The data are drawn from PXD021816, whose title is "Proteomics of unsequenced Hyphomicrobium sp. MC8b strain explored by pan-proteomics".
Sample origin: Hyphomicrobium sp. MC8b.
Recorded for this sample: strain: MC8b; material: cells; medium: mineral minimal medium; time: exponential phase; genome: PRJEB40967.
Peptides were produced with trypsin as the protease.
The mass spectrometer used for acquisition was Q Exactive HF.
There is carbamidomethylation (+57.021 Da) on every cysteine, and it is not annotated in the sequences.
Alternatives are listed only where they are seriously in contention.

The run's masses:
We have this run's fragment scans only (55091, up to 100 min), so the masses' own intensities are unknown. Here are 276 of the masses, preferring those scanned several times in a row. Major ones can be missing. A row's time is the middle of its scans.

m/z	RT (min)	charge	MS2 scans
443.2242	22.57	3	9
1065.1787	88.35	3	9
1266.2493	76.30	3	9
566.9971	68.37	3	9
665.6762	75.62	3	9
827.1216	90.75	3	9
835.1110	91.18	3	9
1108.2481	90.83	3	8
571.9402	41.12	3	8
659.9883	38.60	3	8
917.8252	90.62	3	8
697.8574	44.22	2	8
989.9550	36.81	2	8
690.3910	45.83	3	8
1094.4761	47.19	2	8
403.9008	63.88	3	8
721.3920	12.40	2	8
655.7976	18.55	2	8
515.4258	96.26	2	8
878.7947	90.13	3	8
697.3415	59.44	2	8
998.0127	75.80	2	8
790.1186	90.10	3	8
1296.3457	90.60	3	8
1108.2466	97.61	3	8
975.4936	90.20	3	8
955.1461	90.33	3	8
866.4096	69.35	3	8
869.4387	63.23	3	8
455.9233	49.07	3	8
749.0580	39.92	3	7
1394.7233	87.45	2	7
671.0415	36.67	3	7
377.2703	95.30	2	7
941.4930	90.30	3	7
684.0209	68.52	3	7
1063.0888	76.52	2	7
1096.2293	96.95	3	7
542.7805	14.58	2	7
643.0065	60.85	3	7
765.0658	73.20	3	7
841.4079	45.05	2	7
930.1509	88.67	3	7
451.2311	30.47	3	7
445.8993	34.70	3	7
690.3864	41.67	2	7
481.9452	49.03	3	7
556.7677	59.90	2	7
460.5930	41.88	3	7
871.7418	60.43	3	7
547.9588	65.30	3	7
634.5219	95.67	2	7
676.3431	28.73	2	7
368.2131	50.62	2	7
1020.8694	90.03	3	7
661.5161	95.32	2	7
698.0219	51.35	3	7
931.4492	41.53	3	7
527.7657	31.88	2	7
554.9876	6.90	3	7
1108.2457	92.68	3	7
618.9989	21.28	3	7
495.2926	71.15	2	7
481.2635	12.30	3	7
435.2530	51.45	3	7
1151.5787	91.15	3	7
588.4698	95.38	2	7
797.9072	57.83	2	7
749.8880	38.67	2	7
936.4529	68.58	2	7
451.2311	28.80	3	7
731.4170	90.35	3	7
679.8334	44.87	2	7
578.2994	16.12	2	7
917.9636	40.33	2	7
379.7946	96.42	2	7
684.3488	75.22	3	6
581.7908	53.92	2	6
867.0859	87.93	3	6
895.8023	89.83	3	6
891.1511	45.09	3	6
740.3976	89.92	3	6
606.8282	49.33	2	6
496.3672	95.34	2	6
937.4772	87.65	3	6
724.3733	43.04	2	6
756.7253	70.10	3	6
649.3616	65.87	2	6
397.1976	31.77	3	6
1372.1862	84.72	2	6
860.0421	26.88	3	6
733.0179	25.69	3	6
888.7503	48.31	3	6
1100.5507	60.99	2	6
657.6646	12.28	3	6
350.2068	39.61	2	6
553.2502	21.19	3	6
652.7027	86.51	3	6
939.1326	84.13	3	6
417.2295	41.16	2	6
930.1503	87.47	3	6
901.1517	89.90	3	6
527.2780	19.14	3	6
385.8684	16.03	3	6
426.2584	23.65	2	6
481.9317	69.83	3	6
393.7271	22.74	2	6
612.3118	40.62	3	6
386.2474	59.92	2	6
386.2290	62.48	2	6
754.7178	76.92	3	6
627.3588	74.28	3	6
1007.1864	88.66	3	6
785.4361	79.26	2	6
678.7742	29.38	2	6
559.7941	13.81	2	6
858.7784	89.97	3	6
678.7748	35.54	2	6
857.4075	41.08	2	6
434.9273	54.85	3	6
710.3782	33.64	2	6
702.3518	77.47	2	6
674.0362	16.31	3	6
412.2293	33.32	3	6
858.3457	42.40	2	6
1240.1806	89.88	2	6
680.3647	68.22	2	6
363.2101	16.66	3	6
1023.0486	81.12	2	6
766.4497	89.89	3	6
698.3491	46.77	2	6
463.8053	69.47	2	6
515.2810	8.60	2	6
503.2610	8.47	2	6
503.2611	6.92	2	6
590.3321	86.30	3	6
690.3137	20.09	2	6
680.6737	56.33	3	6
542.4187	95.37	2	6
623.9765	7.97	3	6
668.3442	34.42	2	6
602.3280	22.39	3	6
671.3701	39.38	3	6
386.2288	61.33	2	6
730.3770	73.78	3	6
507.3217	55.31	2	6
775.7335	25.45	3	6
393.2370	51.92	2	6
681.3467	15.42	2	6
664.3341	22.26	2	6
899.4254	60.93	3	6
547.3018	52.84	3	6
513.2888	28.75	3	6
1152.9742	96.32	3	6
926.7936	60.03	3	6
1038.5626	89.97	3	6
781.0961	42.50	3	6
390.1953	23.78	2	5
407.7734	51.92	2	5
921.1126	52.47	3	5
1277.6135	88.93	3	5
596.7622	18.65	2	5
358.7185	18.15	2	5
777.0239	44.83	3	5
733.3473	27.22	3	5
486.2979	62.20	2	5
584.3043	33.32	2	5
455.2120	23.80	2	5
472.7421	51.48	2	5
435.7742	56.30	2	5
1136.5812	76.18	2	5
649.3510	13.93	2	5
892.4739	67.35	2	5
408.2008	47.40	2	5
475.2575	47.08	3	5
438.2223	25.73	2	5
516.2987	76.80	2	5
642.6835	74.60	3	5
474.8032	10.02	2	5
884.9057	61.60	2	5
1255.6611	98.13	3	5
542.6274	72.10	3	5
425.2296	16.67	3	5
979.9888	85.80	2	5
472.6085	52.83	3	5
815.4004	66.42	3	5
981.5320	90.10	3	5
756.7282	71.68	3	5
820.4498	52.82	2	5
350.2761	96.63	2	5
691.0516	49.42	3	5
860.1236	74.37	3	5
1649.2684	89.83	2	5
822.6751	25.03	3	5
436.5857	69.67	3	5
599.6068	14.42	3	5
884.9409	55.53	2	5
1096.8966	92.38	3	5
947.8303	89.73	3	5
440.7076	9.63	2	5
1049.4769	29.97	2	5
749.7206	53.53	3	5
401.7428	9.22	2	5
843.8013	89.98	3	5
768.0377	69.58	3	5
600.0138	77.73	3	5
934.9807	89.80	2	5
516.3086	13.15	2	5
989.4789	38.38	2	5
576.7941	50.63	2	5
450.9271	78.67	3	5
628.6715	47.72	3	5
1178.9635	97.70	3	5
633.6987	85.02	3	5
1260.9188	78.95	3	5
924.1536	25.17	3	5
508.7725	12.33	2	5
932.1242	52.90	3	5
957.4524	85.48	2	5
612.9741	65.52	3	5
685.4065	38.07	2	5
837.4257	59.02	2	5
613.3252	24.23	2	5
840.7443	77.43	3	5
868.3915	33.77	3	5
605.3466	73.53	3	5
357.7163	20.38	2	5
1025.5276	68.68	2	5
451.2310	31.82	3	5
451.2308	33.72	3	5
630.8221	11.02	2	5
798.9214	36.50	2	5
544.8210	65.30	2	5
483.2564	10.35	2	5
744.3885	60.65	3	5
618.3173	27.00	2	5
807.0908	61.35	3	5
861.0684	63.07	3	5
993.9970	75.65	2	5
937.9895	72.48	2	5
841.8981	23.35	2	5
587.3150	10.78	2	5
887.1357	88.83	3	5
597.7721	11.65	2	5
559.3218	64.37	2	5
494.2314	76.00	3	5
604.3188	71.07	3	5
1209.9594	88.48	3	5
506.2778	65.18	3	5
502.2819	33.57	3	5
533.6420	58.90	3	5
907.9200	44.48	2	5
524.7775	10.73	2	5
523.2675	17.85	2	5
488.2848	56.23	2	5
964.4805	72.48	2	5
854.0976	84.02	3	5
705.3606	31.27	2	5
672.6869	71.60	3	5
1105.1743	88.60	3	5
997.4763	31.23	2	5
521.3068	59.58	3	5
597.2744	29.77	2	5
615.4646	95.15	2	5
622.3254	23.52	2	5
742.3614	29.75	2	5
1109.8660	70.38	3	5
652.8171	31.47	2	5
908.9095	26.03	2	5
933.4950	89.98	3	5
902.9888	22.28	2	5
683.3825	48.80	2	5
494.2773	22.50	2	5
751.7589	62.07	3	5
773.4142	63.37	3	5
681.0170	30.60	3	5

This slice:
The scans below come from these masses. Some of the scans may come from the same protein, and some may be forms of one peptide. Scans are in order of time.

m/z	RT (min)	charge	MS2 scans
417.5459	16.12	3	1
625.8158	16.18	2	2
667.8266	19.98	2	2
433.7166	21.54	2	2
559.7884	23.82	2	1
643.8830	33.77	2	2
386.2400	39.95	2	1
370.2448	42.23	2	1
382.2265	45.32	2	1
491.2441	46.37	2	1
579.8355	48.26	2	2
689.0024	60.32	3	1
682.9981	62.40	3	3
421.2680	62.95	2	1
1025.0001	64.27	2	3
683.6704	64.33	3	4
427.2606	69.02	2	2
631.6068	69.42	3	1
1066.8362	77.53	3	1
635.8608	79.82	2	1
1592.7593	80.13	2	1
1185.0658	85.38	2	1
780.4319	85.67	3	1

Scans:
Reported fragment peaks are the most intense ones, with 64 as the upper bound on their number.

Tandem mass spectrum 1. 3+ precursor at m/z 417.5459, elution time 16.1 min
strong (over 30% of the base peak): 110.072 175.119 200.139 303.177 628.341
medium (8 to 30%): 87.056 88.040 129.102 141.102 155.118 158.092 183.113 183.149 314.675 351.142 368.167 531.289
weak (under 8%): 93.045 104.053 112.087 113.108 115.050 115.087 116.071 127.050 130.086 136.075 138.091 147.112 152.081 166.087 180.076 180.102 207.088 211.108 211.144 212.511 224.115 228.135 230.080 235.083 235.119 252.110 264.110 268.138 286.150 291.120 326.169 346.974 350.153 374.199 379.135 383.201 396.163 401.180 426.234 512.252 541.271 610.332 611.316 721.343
Matches:
* NLSGNHPLDGAR (confidence 0.99)
Source protein: Do/DeqQ family serine protease (SAMN04488557_1597, A0A1I7NCP5, Hyphomicrobium facile)
Labelled peaks: 110.07 -> immonium H, 628.34 -> y6+, 303.18 -> y3+, 200.14 -> a2+, 175.12 -> y1+, 531.29 -> y5+, 183.15 -> internal PL-CO, 158.09 -> y1-NH3+, 88.04 -> immonium D, 314.68 -> y6++, 87.06 -> a1+, 112.09 -> immonium R-NH3, 383.20 -> y7++, 211.11 -> b2-NH3+, 228.14 -> b2+, 374.20 -> y7-H2O++, 512.25 -> y10++, 252.11 -> internal NH, 224.12 -> internal NH-CO, 611.32 -> y6-NH3+, 326.17 -> internal PLD, 396.16 -> internal SGNH, 286.15 -> y3-NH3+, 211.14 -> internal PL, 401.18 -> y4-NH3+, 610.33 -> y6-H2O+, 235.12 -> internal HP

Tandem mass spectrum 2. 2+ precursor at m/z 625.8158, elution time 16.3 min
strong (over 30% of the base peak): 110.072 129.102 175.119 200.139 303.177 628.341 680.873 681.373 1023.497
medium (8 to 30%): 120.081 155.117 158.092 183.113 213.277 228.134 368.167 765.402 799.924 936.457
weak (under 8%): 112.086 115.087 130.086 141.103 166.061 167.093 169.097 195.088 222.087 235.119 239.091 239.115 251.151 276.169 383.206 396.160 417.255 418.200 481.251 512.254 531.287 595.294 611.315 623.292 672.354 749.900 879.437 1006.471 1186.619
Same neutral mass as scan 1, in a different charge state and at about the same time. Shared peaks include scan 1's b2+, y1+, y3+, y5+, y6+, y7++ and y10++.
Matches:
* NLSGNHPLDGAR (confidence 0.99)
Source protein: Do/DeqQ family serine protease (SAMN04488557_1597, A0A1I7NCP5, Hyphomicrobium facile)
Labelled peaks: 628.34 -> y6+, 303.18 -> y3+, 200.14 -> a2+, 110.07 -> immonium H, 175.12 -> y1+, 1023.50 -> y10+, 228.13 -> b2+, 936.46 -> y9+, 158.09 -> y1-NH3+, 765.40 -> y7+, 879.44 -> y8+, 1006.47 -> y10-NH3+, 396.16 -> internal SGNH, 531.29 -> y5+, 418.20 -> y4+, 512.25 -> y10++, 595.29 -> a6+, 611.32 -> y6-NH3+, 235.12 -> internal HP, 383.21 -> y7++, 112.09 -> immonium R-NH3, 623.29 -> b6+

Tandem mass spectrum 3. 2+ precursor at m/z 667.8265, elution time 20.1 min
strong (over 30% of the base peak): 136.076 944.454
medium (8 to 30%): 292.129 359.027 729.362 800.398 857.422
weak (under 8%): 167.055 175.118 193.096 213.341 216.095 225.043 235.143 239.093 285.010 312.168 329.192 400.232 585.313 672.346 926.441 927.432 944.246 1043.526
Matches:
* AGYVSGTGGANAGPR (confidence 0.99)
Source protein: Chromosome partitioning protein ParA (SAMN04488557_3241, A0A1I7NSE4, Hyphomicrobium facile)
Labelled peaks: 136.08 -> immonium Y, 944.45 -> y11+, 857.42 -> y10+, 292.13 -> b3+, 800.40 -> y9+, 1043.53 -> y12+, 329.19 -> y3+, 585.31 -> y6+, 312.17 -> y3-NH3+, 175.12 -> y1+, 926.44 -> y11-H2O+, 927.43 -> y11-NH3+, 400.23 -> y4+

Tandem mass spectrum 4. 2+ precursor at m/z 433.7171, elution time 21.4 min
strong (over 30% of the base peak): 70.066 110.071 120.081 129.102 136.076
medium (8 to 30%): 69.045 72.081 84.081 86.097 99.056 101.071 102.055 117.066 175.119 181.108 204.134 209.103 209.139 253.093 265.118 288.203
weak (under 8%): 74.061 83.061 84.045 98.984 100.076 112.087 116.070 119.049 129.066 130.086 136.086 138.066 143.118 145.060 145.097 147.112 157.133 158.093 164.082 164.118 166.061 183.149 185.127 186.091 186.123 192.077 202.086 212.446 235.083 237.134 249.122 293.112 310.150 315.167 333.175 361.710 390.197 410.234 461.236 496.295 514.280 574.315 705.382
Matches:
* YELAGEGK (confidence 0.99)
Labelled peaks: 136.08 -> immonium Y, 129.10 -> y1-H2O+, 86.10 -> immonium L/I, 204.13 -> y2+, 265.12 -> a2+, 84.08 -> immonium K-NH3, 102.06 -> immonium E, 461.24 -> y5+, 186.12 -> y2-H2O+, 84.05 -> immonium E-H2O, 390.20 -> y4+, 147.11 -> y1+, 293.11 -> b2+, 333.18 -> y3+, 574.32 -> y6+, 315.17 -> y3-H2O+, 130.09 -> y1-NH3+

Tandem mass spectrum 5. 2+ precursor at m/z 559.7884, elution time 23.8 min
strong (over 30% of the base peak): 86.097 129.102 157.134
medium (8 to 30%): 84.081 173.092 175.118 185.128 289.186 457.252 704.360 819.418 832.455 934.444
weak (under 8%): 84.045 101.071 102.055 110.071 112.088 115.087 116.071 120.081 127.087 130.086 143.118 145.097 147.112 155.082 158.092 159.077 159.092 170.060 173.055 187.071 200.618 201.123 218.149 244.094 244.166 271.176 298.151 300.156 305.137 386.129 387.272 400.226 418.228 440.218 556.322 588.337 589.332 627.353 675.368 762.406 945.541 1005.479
Matches:
* LADGSSGLEAAK (confidence 0.99)
Source protein: Response regulator receiver domain-containing protein (SAMN04488557_1672, A0A1I7ND83, Hyphomicrobium facile)
Labelled peaks: 86.10 -> immonium L/I, 129.10 -> y1-H2O+, 157.13 -> a2+, 185.13 -> b2+, 84.08 -> immonium K-NH3, 934.44 -> y10+, 289.19 -> y3+, 819.42 -> y9+, 675.37 -> y7+, 147.11 -> y1+, 1005.48 -> y11+, 300.16 -> b3+, 218.15 -> y2+, 418.23 -> y4+, 130.09 -> y1-NH3+, 762.41 -> y8+, 588.34 -> y6+, 271.18 -> y3-H2O+, 187.07 -> internal AD, 201.12 -> y2-NH3+, 244.09 -> internal ADG, 102.06 -> immonium E, 159.08 -> internal AD-CO, 173.06 -> internal DG, 84.05 -> immonium E-H2O

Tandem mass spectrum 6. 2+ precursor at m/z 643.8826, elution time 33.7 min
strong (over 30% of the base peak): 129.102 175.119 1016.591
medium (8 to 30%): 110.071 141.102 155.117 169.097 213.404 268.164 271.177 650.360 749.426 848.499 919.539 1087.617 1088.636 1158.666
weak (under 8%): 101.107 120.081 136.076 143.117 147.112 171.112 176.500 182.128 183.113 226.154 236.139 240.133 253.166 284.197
Matches:
* KAAPAVVNVYVR (confidence 0.99)
Source protein: Do/DeqQ family serine protease (SAMN04488557_1597, A0A1I7NCP5, Hyphomicrobium facile)
Labelled peaks: 1016.59 -> y9+, 175.12 -> y1+, 169.10 -> internal AP, 1158.67 -> y11+, 1087.62 -> y10+, 848.50 -> y7+, 919.54 -> y8+, 749.43 -> y6+, 650.36 -> y5+, 268.16 -> internal PAV, 141.10 -> internal AP-CO, 271.18 -> b3+, 182.13 -> b2-H2O+, 183.11 -> b2-NH3+, 253.17 -> b3-H2O+, 240.13 -> internal AAP, 101.11 -> a1+, 136.08 -> immonium Y, 171.11 -> internal AV, 143.12 -> internal AV-CO

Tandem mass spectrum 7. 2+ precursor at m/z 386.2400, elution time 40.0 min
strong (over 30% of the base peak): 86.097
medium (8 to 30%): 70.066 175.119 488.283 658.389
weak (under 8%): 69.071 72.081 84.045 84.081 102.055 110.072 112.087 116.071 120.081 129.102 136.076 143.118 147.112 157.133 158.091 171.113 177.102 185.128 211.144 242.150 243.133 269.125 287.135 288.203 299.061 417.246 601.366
Matches:
* IAVALER (confidence 0.65)
* LGAIELR (confidence 0.15)
More than one sequence is compatible with the scan.
Labelled peaks (top candidate): 86.10 -> immonium L/I, 175.12 -> y1+, 488.28 -> y4+, 658.39 -> y6+, 157.13 -> a2+, 72.08 -> immonium V, 143.12 -> internal AV-CO, 171.11 -> internal AV, 185.13 -> b2+, 242.15 -> internal AVA, 287.14 -> y2-NH3+, 417.25 -> y3+, 158.09 -> y1-NH3+, 112.09 -> immonium R-NH3, 84.05 -> immonium E-H2O, 243.13 -> internal LE, 102.06 -> immonium E

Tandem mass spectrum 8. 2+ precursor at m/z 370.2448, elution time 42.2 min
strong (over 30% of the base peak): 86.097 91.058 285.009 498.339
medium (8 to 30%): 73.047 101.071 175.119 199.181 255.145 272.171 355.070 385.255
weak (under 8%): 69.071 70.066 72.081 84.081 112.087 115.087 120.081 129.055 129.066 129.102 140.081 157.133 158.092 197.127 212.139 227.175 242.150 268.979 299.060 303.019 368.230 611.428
Matches:
* GAILLPR (confidence 0.99)
Source protein: Lon N-terminal domain-containing protein (SAMN04488557_3475, A0A1I7NTU1, Hyphomicrobium facile)
Labelled peaks: 86.10 -> immonium L/I, 498.34 -> y4+, 385.26 -> y3+, 255.15 -> y2-NH3+, 175.12 -> y1+, 272.17 -> y2+, 101.07 -> a2+, 199.18 -> internal IL-CO, 70.07 -> immonium P, 242.15 -> b3+, 129.07 -> b2+, 227.18 -> internal IL, 611.43 -> y5+, 368.23 -> y3-NH3+, 158.09 -> y1-NH3+, 112.09 -> immonium R-NH3

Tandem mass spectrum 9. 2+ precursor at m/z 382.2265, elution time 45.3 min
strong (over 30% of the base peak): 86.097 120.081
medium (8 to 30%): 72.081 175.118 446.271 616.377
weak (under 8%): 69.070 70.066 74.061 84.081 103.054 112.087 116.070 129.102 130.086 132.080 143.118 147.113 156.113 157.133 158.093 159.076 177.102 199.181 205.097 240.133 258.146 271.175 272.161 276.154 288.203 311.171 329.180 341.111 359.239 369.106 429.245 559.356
Matches:
* FGISAIR (confidence 0.50)
* FGLSALR (confidence 0.50)
The I/L forms fit the peaks equally well.
Source protein: DUF374 domain-containing protein (SAMN04488557_0625, A0A1I7MWV6, Hyphomicrobium facile)
Labelled peaks (top candidate): 120.08 -> immonium F, 86.10 -> immonium L/I, 446.27 -> y4+, 175.12 -> y1+, 616.38 -> y6+, 205.10 -> b2+, 177.10 -> a2+, 559.36 -> y5+, 271.18 -> y2-NH3+, 359.24 -> y3+, 158.09 -> y1-NH3+, 258.15 -> internal GIS, 159.08 -> internal SA, 429.25 -> y4-NH3+, 329.18 -> internal GISA, 112.09 -> immonium R-NH3, 272.16 -> internal ISA, 288.20 -> y2+, 240.13 -> internal GIS-H2O

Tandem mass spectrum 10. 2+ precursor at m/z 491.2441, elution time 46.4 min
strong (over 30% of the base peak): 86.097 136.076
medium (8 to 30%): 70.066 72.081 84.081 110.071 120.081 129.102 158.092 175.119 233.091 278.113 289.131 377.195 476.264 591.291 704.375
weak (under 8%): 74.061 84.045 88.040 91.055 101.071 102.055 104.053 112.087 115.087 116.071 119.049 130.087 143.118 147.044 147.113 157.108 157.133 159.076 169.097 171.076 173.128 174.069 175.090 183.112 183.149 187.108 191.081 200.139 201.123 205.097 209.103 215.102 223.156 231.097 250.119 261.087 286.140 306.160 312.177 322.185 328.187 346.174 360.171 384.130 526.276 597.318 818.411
Matches:
* YNLDVAMR (confidence 0.99)
Source protein: MxaK protein (SAMN04488557_2201, A0A1I7NHB9, Hyphomicrobium facile)
Labelled peaks: 136.08 -> immonium Y, 86.10 -> immonium L/I, 175.12 -> y1+, 476.26 -> y4+, 591.29 -> y5+, 72.08 -> immonium V, 278.11 -> b2+, 704.38 -> y6+, 377.20 -> y3+, 158.09 -> y1-NH3+, 289.13 -> y2-NH3+, 261.09 -> b2-NH3+, 104.05 -> immonium M, 818.41 -> y7+, 360.17 -> y3-NH3+, 306.16 -> y2+, 286.14 -> internal DVA, 112.09 -> immonium R-NH3, 250.12 -> a2+, 187.11 -> internal DV-CO, 215.10 -> internal DV, 88.04 -> immonium D, 328.19 -> internal LDV, 157.11 -> y1-H2O+

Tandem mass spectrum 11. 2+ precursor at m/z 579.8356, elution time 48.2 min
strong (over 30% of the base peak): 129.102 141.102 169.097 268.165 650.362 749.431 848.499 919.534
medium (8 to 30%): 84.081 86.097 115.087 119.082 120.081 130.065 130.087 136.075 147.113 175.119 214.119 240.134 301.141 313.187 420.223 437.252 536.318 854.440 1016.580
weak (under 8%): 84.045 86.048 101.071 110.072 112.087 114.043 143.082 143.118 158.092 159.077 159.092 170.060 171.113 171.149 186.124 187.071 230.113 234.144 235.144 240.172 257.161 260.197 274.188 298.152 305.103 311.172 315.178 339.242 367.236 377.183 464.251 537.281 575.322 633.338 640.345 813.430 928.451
Relative to scan 6, this peptide measures about 128.09 Da lighter. The peaks in common include that scan's y1+, y5+, y6+, y7+, y8+ and y9+. Moved by the same mass: scan 6's b3+ to 143.08 (b2+ here).
Matches:
* AAPAVVNVYVR (confidence 0.99)
Source protein: Do/DeqQ family serine protease (SAMN04488557_1597, A0A1I7NCP5, Hyphomicrobium facile)
Labelled peaks: 169.10 -> internal AP, 749.43 -> y6+, 848.50 -> y7+, 141.10 -> internal AP-CO, 919.53 -> y8+, 650.36 -> y5+, 268.17 -> internal PAV, 175.12 -> y1+, 136.08 -> immonium Y, 115.09 -> a2+, 437.25 -> y3+, 240.13 -> b3+, 1016.58 -> y9+, 536.32 -> y4+, 313.19 -> internal VVN, 420.22 -> y3-NH3+, 214.12 -> internal VN, 143.08 -> b2+, 377.18 -> internal NVY, 158.09 -> y1-NH3+, 274.19 -> y2+, 311.17 -> b4+, 112.09 -> immonium R-NH3, 257.16 -> y2-NH3+, 143.12 -> internal AV-CO, 186.12 -> internal VN-CO, 633.34 -> y5-NH3+, 171.11 -> internal AV, 367.24 -> internal PAVV

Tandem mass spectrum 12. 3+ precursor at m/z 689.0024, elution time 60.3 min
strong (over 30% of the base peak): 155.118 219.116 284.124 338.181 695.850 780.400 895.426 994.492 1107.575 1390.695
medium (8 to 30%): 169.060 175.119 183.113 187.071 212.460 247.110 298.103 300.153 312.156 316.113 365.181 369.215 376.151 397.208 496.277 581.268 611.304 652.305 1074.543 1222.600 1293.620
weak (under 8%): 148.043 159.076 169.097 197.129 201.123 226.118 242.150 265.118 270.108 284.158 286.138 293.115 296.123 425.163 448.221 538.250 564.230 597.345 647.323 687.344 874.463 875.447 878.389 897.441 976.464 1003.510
Matches:
* M(+15.99)VEGEIPADLVDKANEYR (confidence 0.99)
Labelled peaks: 219.12 -> a2+, 1390.70 -> y12+, 284.12 -> internal PAD, 895.43 -> y7+, 695.85 -> y12++, 780.40 -> y6+, 994.49 -> y8+, 338.18 -> y2+, 1107.58 -> y9+, 316.11 -> internal EGE, 247.11 -> b2+, 652.31 -> y5+, 397.21 -> internal GEIP, 1222.60 -> y10+, 298.10 -> internal EGE-H2O, 175.12 -> y1+, 376.15 -> b3+, 187.07 -> internal EG, 183.11 -> b2-CH4SO+, 312.16 -> b3-CH4SO+, 611.30 -> b6-CH4SO+, 581.27 -> y4+, 169.06 -> internal EG-H2O, 496.28 -> internal PADLV, 300.15 -> internal GEI, 448.22 -> y7++, 265.12 -> internal EY-CO, 169.10 -> internal PA, 647.32 -> y11++, 878.39 -> y7-NH3+, 286.14 -> internal VEG, 687.34 -> y12-NH3++, 293.12 -> internal EY, 159.08 -> internal EG-CO

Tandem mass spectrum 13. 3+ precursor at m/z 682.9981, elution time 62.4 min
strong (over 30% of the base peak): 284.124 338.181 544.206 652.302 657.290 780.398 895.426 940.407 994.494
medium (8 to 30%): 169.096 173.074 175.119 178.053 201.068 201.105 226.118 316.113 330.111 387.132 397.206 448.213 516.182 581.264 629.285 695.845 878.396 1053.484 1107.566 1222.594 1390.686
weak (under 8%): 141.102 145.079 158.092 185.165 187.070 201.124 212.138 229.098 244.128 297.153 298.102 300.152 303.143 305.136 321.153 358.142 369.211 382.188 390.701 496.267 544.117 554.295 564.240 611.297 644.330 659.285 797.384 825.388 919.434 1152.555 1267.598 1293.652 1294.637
Relative to scan 12, the neutral mass is about 18.01 Da lighter. Recurring here: scan 12's y6+, y7+, y7++, y8+, y9+, y10+, y12+ and y12++. Shifted by that mass: scan 12's b3+ to 358.14.
Matches:
* M(+15.99)VE(-18.01)GEIPADLVDKANEYR (confidence 0.55)
* M(+15.99)VEGE(-18.01)IPADLVDKANEYR (confidence 0.30)
Localization is not certain.
Labelled peaks (top candidate): 940.41 -> b9+, 657.29 -> b6+, 284.12 -> internal PAD, 895.43 -> y7+, 544.21 -> b5+, 780.40 -> y6+, 652.30 -> y5+, 338.18 -> y2+, 994.49 -> y8+, 175.12 -> y1+, 1053.48 -> b10+, 581.26 -> y4+, 397.21 -> internal GEIP, 1107.57 -> y9+, 1390.69 -> y12+, 1222.59 -> y10+, 448.21 -> y7++, 169.10 -> internal PA, 878.40 -> y7-NH3+, 695.85 -> y12++, 141.10 -> internal PA-CO, 825.39 -> b8+, 390.70 -> y6++, 244.13 -> internal DK, 1267.60 -> b12+, 321.15 -> y2-NH3+, 300.15 -> internal GEI, 1293.65 -> y11+, 1152.56 -> b11+, 358.14 -> b3+, 298.10 -> internal E(-18.01)GE, 797.38 -> a8+, 158.09 -> y1-NH3+, 382.19 -> y6-NH3++, 554.30 -> y9++, 229.10 -> b2-H2O+, 187.07 -> internal GE, 564.24 -> y4-NH3+

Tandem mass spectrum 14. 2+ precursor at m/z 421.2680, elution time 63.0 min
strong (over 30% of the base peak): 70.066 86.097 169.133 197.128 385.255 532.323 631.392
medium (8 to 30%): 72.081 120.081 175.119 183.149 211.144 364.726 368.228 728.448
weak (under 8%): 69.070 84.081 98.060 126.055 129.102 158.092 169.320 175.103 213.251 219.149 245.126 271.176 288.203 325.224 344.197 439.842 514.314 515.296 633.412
Matches:
* IPVFPLR (confidence 0.99)
Source protein: Lon N-terminal domain-containing protein (SAMN04488557_3475, A0A1I7NTU1, Hyphomicrobium facile)
Labelled peaks: 70.07 -> immonium P, 532.32 -> y4+, 169.13 -> internal PV-CO, 86.10 -> immonium L/I, 631.39 -> y5+, 197.13 -> internal PV, 385.26 -> y3+, 175.12 -> y1+, 728.45 -> y6+, 368.23 -> y3-NH3+, 364.73 -> y6++, 183.15 -> a2+, 211.14 -> b2+, 120.08 -> immonium F, 72.08 -> immonium V, 515.30 -> y4-NH3+, 344.20 -> internal PVF, 158.09 -> y1-NH3+, 288.20 -> y2+, 245.13 -> internal FP, 271.18 -> y2-NH3+, 514.31 -> y4-H2O+

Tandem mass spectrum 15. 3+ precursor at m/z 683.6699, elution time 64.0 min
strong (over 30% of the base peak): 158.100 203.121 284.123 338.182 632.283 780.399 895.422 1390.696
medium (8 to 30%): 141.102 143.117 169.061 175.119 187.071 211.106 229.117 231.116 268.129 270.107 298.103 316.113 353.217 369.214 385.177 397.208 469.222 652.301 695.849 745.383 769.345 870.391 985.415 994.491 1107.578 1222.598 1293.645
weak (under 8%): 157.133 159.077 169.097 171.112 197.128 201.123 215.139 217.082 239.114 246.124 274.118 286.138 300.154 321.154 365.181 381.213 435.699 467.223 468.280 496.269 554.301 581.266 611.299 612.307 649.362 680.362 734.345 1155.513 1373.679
Relative to scan 12, this peptide measures about 16.00 Da lighter. The peaks in common include scan 12's y5+, y6+, y7+, y8+, y9+, y10+, y12+ and y12++. Shifted by that mass: scan 12's b2+ to 231.12.
Matches:
* MVEGEIPADLVDKANEYR (confidence 0.99)
Labelled peaks: 203.12 -> a2+, 1390.70 -> y12+, 284.12 -> internal PAD, 780.40 -> y6+, 895.42 -> y7+, 338.18 -> y2+, 175.12 -> y1+, 316.11 -> internal EGE, 994.49 -> y8+, 695.85 -> y12++, 231.12 -> b2+, 1107.58 -> y9+, 397.21 -> internal GEIP, 211.11 -> internal VE-H2O, 652.30 -> y5+, 298.10 -> internal EGE-H2O, 169.06 -> internal EG-H2O, 141.10 -> internal PA-CO, 187.07 -> internal EG, 1293.65 -> y11+, 1222.60 -> y10+, 268.13 -> internal VEG-H2O, 229.12 -> internal VE, 201.12 -> internal VE-CO, 169.10 -> internal PA, 581.27 -> y4+, 1373.68 -> y12-NH3+, 286.14 -> internal VEG, 321.15 -> y2-NH3+, 300.15 -> internal GEI, 611.30 -> internal PADLVD, 467.22 -> y3+, 159.08 -> internal EG-CO

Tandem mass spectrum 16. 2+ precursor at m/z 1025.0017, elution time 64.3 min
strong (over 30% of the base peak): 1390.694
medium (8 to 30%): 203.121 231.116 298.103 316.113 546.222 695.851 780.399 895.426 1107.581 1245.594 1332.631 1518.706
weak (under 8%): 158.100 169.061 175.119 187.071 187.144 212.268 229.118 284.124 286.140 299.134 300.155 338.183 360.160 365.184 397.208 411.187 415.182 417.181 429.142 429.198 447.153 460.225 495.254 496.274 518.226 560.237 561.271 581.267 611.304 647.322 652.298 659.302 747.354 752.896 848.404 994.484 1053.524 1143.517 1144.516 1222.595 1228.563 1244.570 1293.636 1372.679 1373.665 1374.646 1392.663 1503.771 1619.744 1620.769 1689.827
The same neutral mass as scan 15, at another charge and at about the same time. Shared peaks include scan 15's y6+, y7+, y8+, y9+, y10+, y11+, y12+ and y12++.
Matches:
* MVEGEIPADLVDKANEYR (confidence 0.99)
Labelled peaks: 1390.69 -> y12+, 780.40 -> y6+, 203.12 -> a2+, 1107.58 -> y9+, 695.85 -> y12++, 316.11 -> internal EGE, 546.22 -> b5+, 895.43 -> y7+, 231.12 -> b2+, 298.10 -> internal EGE-H2O, 1503.77 -> y13+, 338.18 -> y2+, 1373.67 -> y12-NH3+, 994.48 -> y8+, 1293.64 -> y11+, 518.23 -> a5+, 1222.60 -> y10+, 652.30 -> y5+, 360.16 -> b3+, 284.12 -> internal PAD, 175.12 -> y1+, 397.21 -> internal GEIP, 581.27 -> y4+, 415.18 -> internal VEGE, 1689.83 -> y15+, 417.18 -> b4+, 229.12 -> internal VE, 611.30 -> internal PADLVD, 1372.68 -> y12-H2O+, 647.32 -> y11++, 429.20 -> internal EGEI, 286.14 -> internal VEG, 187.07 -> internal EG, 496.27 -> internal PADLV, 300.16 -> internal GEI, 659.30 -> b6+, 169.06 -> internal EG-H2O

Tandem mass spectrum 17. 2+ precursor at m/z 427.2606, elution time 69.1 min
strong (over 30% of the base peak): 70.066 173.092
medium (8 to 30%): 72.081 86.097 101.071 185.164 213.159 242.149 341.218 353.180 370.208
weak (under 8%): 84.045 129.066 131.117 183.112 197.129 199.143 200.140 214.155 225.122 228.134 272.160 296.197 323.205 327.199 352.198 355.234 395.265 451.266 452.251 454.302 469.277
Matches:
* VLQLQVPG (confidence 0.98)
Source protein: Do/DeqQ family serine protease (SAMN04488557_1597, A0A1I7NCP5, Hyphomicrobium facile)
Labelled peaks: 173.09 -> y2+, 70.07 -> immonium P, 341.22 -> b3+, 101.07 -> immonium Q, 242.15 -> internal LQ, 72.08 -> immonium V, 86.10 -> immonium L/I, 185.16 -> a2+, 213.16 -> b2+, 370.21 -> internal QLQ, 84.05 -> immonium Q-NH3, 454.30 -> b4+, 214.16 -> internal LQ-CO, 197.13 -> internal VP, 228.13 -> internal QV, 355.23 -> internal LQL, 469.28 -> internal QLQV, 272.16 -> y3+, 200.14 -> internal QV-CO, 323.21 -> b3-H2O+

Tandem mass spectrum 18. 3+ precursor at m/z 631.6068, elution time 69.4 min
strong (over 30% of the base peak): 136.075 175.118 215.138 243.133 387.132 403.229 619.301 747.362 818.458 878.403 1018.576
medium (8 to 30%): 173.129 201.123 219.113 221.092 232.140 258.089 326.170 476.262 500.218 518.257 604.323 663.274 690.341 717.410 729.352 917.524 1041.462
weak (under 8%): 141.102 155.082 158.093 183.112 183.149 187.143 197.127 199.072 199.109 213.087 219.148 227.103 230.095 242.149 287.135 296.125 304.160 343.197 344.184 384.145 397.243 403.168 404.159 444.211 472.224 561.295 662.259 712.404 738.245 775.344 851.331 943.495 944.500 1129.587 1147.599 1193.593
Matches:
* YGMPCEIYMGATDVER selected as M+1 (confidence 0.99)
Labelled peaks: 136.08 -> immonium Y, 747.36 -> y7+, 175.12 -> y1+, 387.13 -> internal PCE, 403.23 -> y3+, 215.14 -> internal EI-CO, 878.40 -> y8+, 243.13 -> internal EI, 619.30 -> y5+, 258.09 -> internal PC, 500.22 -> internal PCEI, 518.26 -> y4+, 729.35 -> y7-H2O+, 1041.46 -> y9+, 690.34 -> y6+, 221.09 -> b2+, 663.27 -> internal PCEIY, 158.09 -> y1-NH3+, 304.16 -> y2+, 230.10 -> internal PC-CO, 738.25 -> b6+, 851.33 -> b7+, 287.14 -> y2-NH3+

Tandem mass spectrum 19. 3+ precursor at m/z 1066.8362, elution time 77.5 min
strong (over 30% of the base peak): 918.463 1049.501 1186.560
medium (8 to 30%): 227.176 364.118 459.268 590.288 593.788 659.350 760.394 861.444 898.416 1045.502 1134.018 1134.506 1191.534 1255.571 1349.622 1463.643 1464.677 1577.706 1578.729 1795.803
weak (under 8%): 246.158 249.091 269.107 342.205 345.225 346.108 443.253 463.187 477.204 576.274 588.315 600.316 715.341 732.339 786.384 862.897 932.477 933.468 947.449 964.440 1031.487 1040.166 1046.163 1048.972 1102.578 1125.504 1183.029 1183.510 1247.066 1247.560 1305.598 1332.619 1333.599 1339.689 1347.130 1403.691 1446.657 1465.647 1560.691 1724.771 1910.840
Matches:
* LIDTM(+15.99)VKDGLWDAFNNYHMGTTAENVAR (confidence 0.99)
Labelled peaks: 918.46 -> y9+, 1049.50 -> y10+, 1186.56 -> y11+, 593.79 -> y11++, 1349.62 -> y12+, 1577.71 -> y14+, 459.27 -> y4+, 1463.64 -> y13+, 861.44 -> y8+, 1255.57 -> y22++, 760.39 -> y7+, 1191.53 -> y21++, 1134.02 -> y20++, 1045.50 -> precursor-CH4SO+++, 364.12 -> internal DTM(+15.99), 590.29 -> b5+, 659.35 -> y6+, 227.18 -> b2+, 898.42 -> y16++, 1795.80 -> y16+, 1048.97 -> y18++, 1247.56 -> y22-NH3++ 13C, 269.11 -> internal HM, 1724.77 -> y15+, 1031.49 -> y10-H2O+, 443.25 -> b4+, 342.21 -> b3+, 246.16 -> y2+, 477.20 -> internal IDTM(+15.99), 249.09 -> internal TM(+15.99), 588.32 -> y5+, 1332.62 -> y12-NH3+, 732.34 -> y13++, 346.11 -> internal DTM(+15.99)-H2O, 1446.66 -> y13-NH3+, 932.48 -> b8+, 1560.69 -> y14-NH3+, 1403.69 -> b12+, 1247.07 -> y22-NH3++, 1102.58 -> b10+, 862.90 -> y15++, 463.19 -> internal DTM(+15.99)V, 1910.84 -> y17+, 1339.69 -> b12-CH4SO+, 1183.03 -> y21-NH3++, 345.23 -> y3+, 1125.50 -> y20-NH3++

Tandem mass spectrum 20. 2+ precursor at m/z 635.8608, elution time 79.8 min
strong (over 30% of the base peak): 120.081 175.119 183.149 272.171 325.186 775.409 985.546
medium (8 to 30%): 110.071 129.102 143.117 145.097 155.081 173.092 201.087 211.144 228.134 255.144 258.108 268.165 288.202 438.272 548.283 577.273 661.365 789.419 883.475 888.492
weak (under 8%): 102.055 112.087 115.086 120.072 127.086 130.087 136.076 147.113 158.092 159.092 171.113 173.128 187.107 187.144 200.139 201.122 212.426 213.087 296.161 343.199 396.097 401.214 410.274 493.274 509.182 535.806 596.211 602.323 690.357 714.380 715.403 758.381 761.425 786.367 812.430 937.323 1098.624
Matches:
* ATLPLNIFEPR (confidence 0.99)
Source protein: Lon N-terminal domain-containing protein (SAMN04488557_3475, A0A1I7NTU1, Hyphomicrobium facile)
Labelled peaks: 985.55 -> y8+, 272.17 -> y2+, 775.41 -> y6+, 183.15 -> internal LP-CO, 325.19 -> internal PLN, 120.08 -> immonium F, 175.12 -> y1+, 888.49 -> y7+, 548.28 -> y4+, 211.14 -> internal LP, 173.09 -> b2+, 155.08 -> b2-H2O+, 661.37 -> y5+, 255.14 -> y2-NH3+, 268.17 -> b3-H2O+, 145.10 -> a2+, 438.27 -> internal LPLN, 228.13 -> internal LN, 401.21 -> y3+, 112.09 -> immonium R-NH3, 200.14 -> internal LN-CO, 158.09 -> y1-NH3+, 758.38 -> y6-NH3+, 1098.62 -> y9+, 102.06 -> immonium E, 714.38 -> internal PLNIFE, 493.27 -> y8++

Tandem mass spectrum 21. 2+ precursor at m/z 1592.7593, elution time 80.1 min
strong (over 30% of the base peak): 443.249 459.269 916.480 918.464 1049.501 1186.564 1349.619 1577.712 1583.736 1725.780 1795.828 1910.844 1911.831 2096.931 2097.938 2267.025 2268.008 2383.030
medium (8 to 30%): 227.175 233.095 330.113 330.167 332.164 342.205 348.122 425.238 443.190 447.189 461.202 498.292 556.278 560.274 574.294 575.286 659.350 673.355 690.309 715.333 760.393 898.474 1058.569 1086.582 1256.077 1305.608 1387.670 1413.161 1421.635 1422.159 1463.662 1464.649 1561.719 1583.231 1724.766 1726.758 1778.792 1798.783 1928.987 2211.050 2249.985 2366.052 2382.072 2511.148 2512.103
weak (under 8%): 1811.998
Matches:
* LIDTMVKDGLWDAFNNYHMGTTAENVAR selected as M+2 (confidence 0.98)
Labelled peaks: 1795.83 -> y16+, 918.46 -> y9+, 1186.56 -> y11+, 1049.50 -> y10+, 2097.94 -> y18+ 13C, 916.48 -> b8+, 1583.74 -> precursor-NH3++ 13C, 1911.83 -> y17+ 13C, 2267.03 -> y20+, 459.27 -> y4+, 1577.71 -> y14+, 2096.93 -> y18+, 1725.78 -> y15+ 13C, 443.25 -> b4+, 1349.62 -> y12+, 1910.84 -> y17+, 1387.67 -> b12+, 1724.77 -> y15+, 348.12 -> internal DTM, 447.19 -> internal DTMV, 233.10 -> internal TM, 425.24 -> b4-H2O+, 1463.66 -> y13+, 760.39 -> y7+, 1583.23 -> precursor-NH3++, 330.11 -> internal DTM-H2O, 461.20 -> internal IDTM, 2382.07 -> y21+, 659.35 -> y6+, 342.21 -> b3+, 556.28 -> b5-H2O+, 227.18 -> b2+, 574.29 -> b5+, 673.36 -> b6+, 898.47 -> b8-H2O+, 1778.79 -> y16-NH3+, 1086.58 -> b10+, 332.16 -> internal TMV, 2249.99 -> y20-NH3+, 330.17 -> internal IDT

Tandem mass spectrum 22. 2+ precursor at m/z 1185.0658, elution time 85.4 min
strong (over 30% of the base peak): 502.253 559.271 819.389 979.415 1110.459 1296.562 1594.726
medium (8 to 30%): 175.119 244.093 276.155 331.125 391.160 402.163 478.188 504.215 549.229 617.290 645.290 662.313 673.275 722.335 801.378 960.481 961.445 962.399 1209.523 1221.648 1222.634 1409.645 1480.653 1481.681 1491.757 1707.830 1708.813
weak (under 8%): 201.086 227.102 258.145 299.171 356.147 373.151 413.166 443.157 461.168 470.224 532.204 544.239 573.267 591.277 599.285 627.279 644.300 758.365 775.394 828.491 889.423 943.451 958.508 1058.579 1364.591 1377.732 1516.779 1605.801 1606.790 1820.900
Matches:
* ASNEFLINALSVMCPYGPEEK (confidence 0.99)
Source protein: Lon N-terminal domain-containing protein (SAMN04488557_3475, A0A1I7NTU1, Hyphomicrobium facile)
Labelled peaks: 819.39 -> y7+, 559.27 -> y5+, 1296.56 -> y11+, 1110.46 -> y9+, 979.42 -> y8+, 502.25 -> y4+, 1594.73 -> y14+, 1409.65 -> y12+, 244.09 -> internal NE, 1209.52 -> y10+, 1707.83 -> y15+, 391.16 -> internal NEF, 402.16 -> b4+, 645.29 -> b6-NH3+, 662.31 -> b6+, 960.48 -> b9+, 549.23 -> b5+, 276.16 -> y2+, 962.40 -> y8-NH3+, 331.13 -> internal SNE, 801.38 -> y7-H2O+, 722.34 -> y6+, 943.45 -> b9-NH3+, 644.30 -> b6-H2O+, 532.20 -> b5-NH3+, 544.24 -> internal PYGPE, 373.15 -> internal NEF-H2O, 775.39 -> b7+, 258.15 -> y2-H2O+, 227.10 -> internal PE, 356.15 -> internal PEE, 1820.90 -> y16+, 413.17 -> internal GPEE, 758.37 -> b7-NH3+, 299.17 -> internal INA

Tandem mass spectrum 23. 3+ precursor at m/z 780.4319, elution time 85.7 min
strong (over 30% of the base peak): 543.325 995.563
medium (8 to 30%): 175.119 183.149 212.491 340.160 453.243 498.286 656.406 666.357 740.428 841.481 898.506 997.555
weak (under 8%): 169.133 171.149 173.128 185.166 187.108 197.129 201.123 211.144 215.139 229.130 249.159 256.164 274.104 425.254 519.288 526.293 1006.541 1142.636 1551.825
Matches:
* LTAAQLAALASDAFPGGQIPSALR (confidence 0.90)
Labelled peaks: 995.56 -> y10+, 543.33 -> y5+, 340.16 -> internal PGGQ, 175.12 -> y1+, 898.51 -> y9+, 498.29 -> y10++, 656.41 -> y6+, 740.43 -> b8+, 841.48 -> y8+, 183.15 -> internal IP-CO, 453.24 -> internal PGGQI, 526.29 -> y5-NH3+, 197.13 -> b2-H2O+, 1142.64 -> y11+, 211.14 -> internal IP, 256.16 -> internal LAA, 215.14 -> b2+, 274.10 -> internal ASD

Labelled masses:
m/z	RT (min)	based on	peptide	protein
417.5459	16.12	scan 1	NLSGNHPLDGAR	Do/DeqQ family serine protease (A0A1I7NCP5)
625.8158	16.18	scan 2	NLSGNHPLDGAR	Do/DeqQ family serine protease (A0A1I7NCP5)
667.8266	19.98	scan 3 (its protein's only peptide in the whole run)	AGYVSGTGGANAGPR	Chromosome partitioning protein ParA (A0A1I7NSE4) (rests on one peptide)
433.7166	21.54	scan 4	YELAGEGK	-
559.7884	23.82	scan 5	LADGSSGLEAAK	Response regulator receiver domain-containing protein (A0A1I7ND83)
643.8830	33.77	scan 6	KAAPAVVNVYVR	Do/DeqQ family serine protease (A0A1I7NCP5)
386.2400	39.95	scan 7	IAVALER (uncertain)	-
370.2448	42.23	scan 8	GAILLPR	Lon N-terminal domain-containing protein (A0A1I7NTU1)
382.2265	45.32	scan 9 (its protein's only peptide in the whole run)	FGISAIR (I or L uncertain)	DUF374 domain-containing protein (A0A1I7MWV6) (rests on one peptide)
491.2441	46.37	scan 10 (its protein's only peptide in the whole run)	YNLDVAMR	MxaK protein (A0A1I7NHB9) (rests on one peptide)
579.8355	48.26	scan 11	AAPAVVNVYVR	Do/DeqQ family serine protease (A0A1I7NCP5)
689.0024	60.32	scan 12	M(+15.99)VEGEIPADLVDKANEYR	-
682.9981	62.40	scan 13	M(+15.99)VE(-18.01)GEIPADLVDKANEYR (site uncertain)	-
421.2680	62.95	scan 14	IPVFPLR	Lon N-terminal domain-containing protein (A0A1I7NTU1)
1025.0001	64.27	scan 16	MVEGEIPADLVDKANEYR	-
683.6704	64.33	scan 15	MVEGEIPADLVDKANEYR	-
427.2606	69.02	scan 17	VLQLQVPG	Do/DeqQ family serine protease (A0A1I7NCP5)
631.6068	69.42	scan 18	YGMPCEIYMGATDVER selected as M+1	-
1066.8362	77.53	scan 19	LIDTM(+15.99)VKDGLWDAFNNYHMGTTAENVAR	-
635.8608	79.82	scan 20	ATLPLNIFEPR	Lon N-terminal domain-containing protein (A0A1I7NTU1)
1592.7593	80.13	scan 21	LIDTMVKDGLWDAFNNYHMGTTAENVAR selected as M+2	-
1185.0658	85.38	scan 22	ASNEFLINALSVMCPYGPEEK	Lon N-terminal domain-containing protein (A0A1I7NTU1)
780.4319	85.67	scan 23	LTAAQLAALASDAFPGGQIPSALR	-

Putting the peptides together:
- Scans 1, 2, 6, 11 and 17: 4 peptides of Do/DeqQ family serine protease (SAMN04488557_1597, A0A1I7NCP5, Hyphomicrobium facile). These scans cover residues 54-65, 382-393 and 470-477 of its 477 residues.
- Scans 8, 14, 20 and 22: 4 peptides of Lon N-terminal domain-containing protein (SAMN04488557_3475, A0A1I7NTU1, Hyphomicrobium facile). These scans cover residues 17-41 and 172-192 of its 227 residues.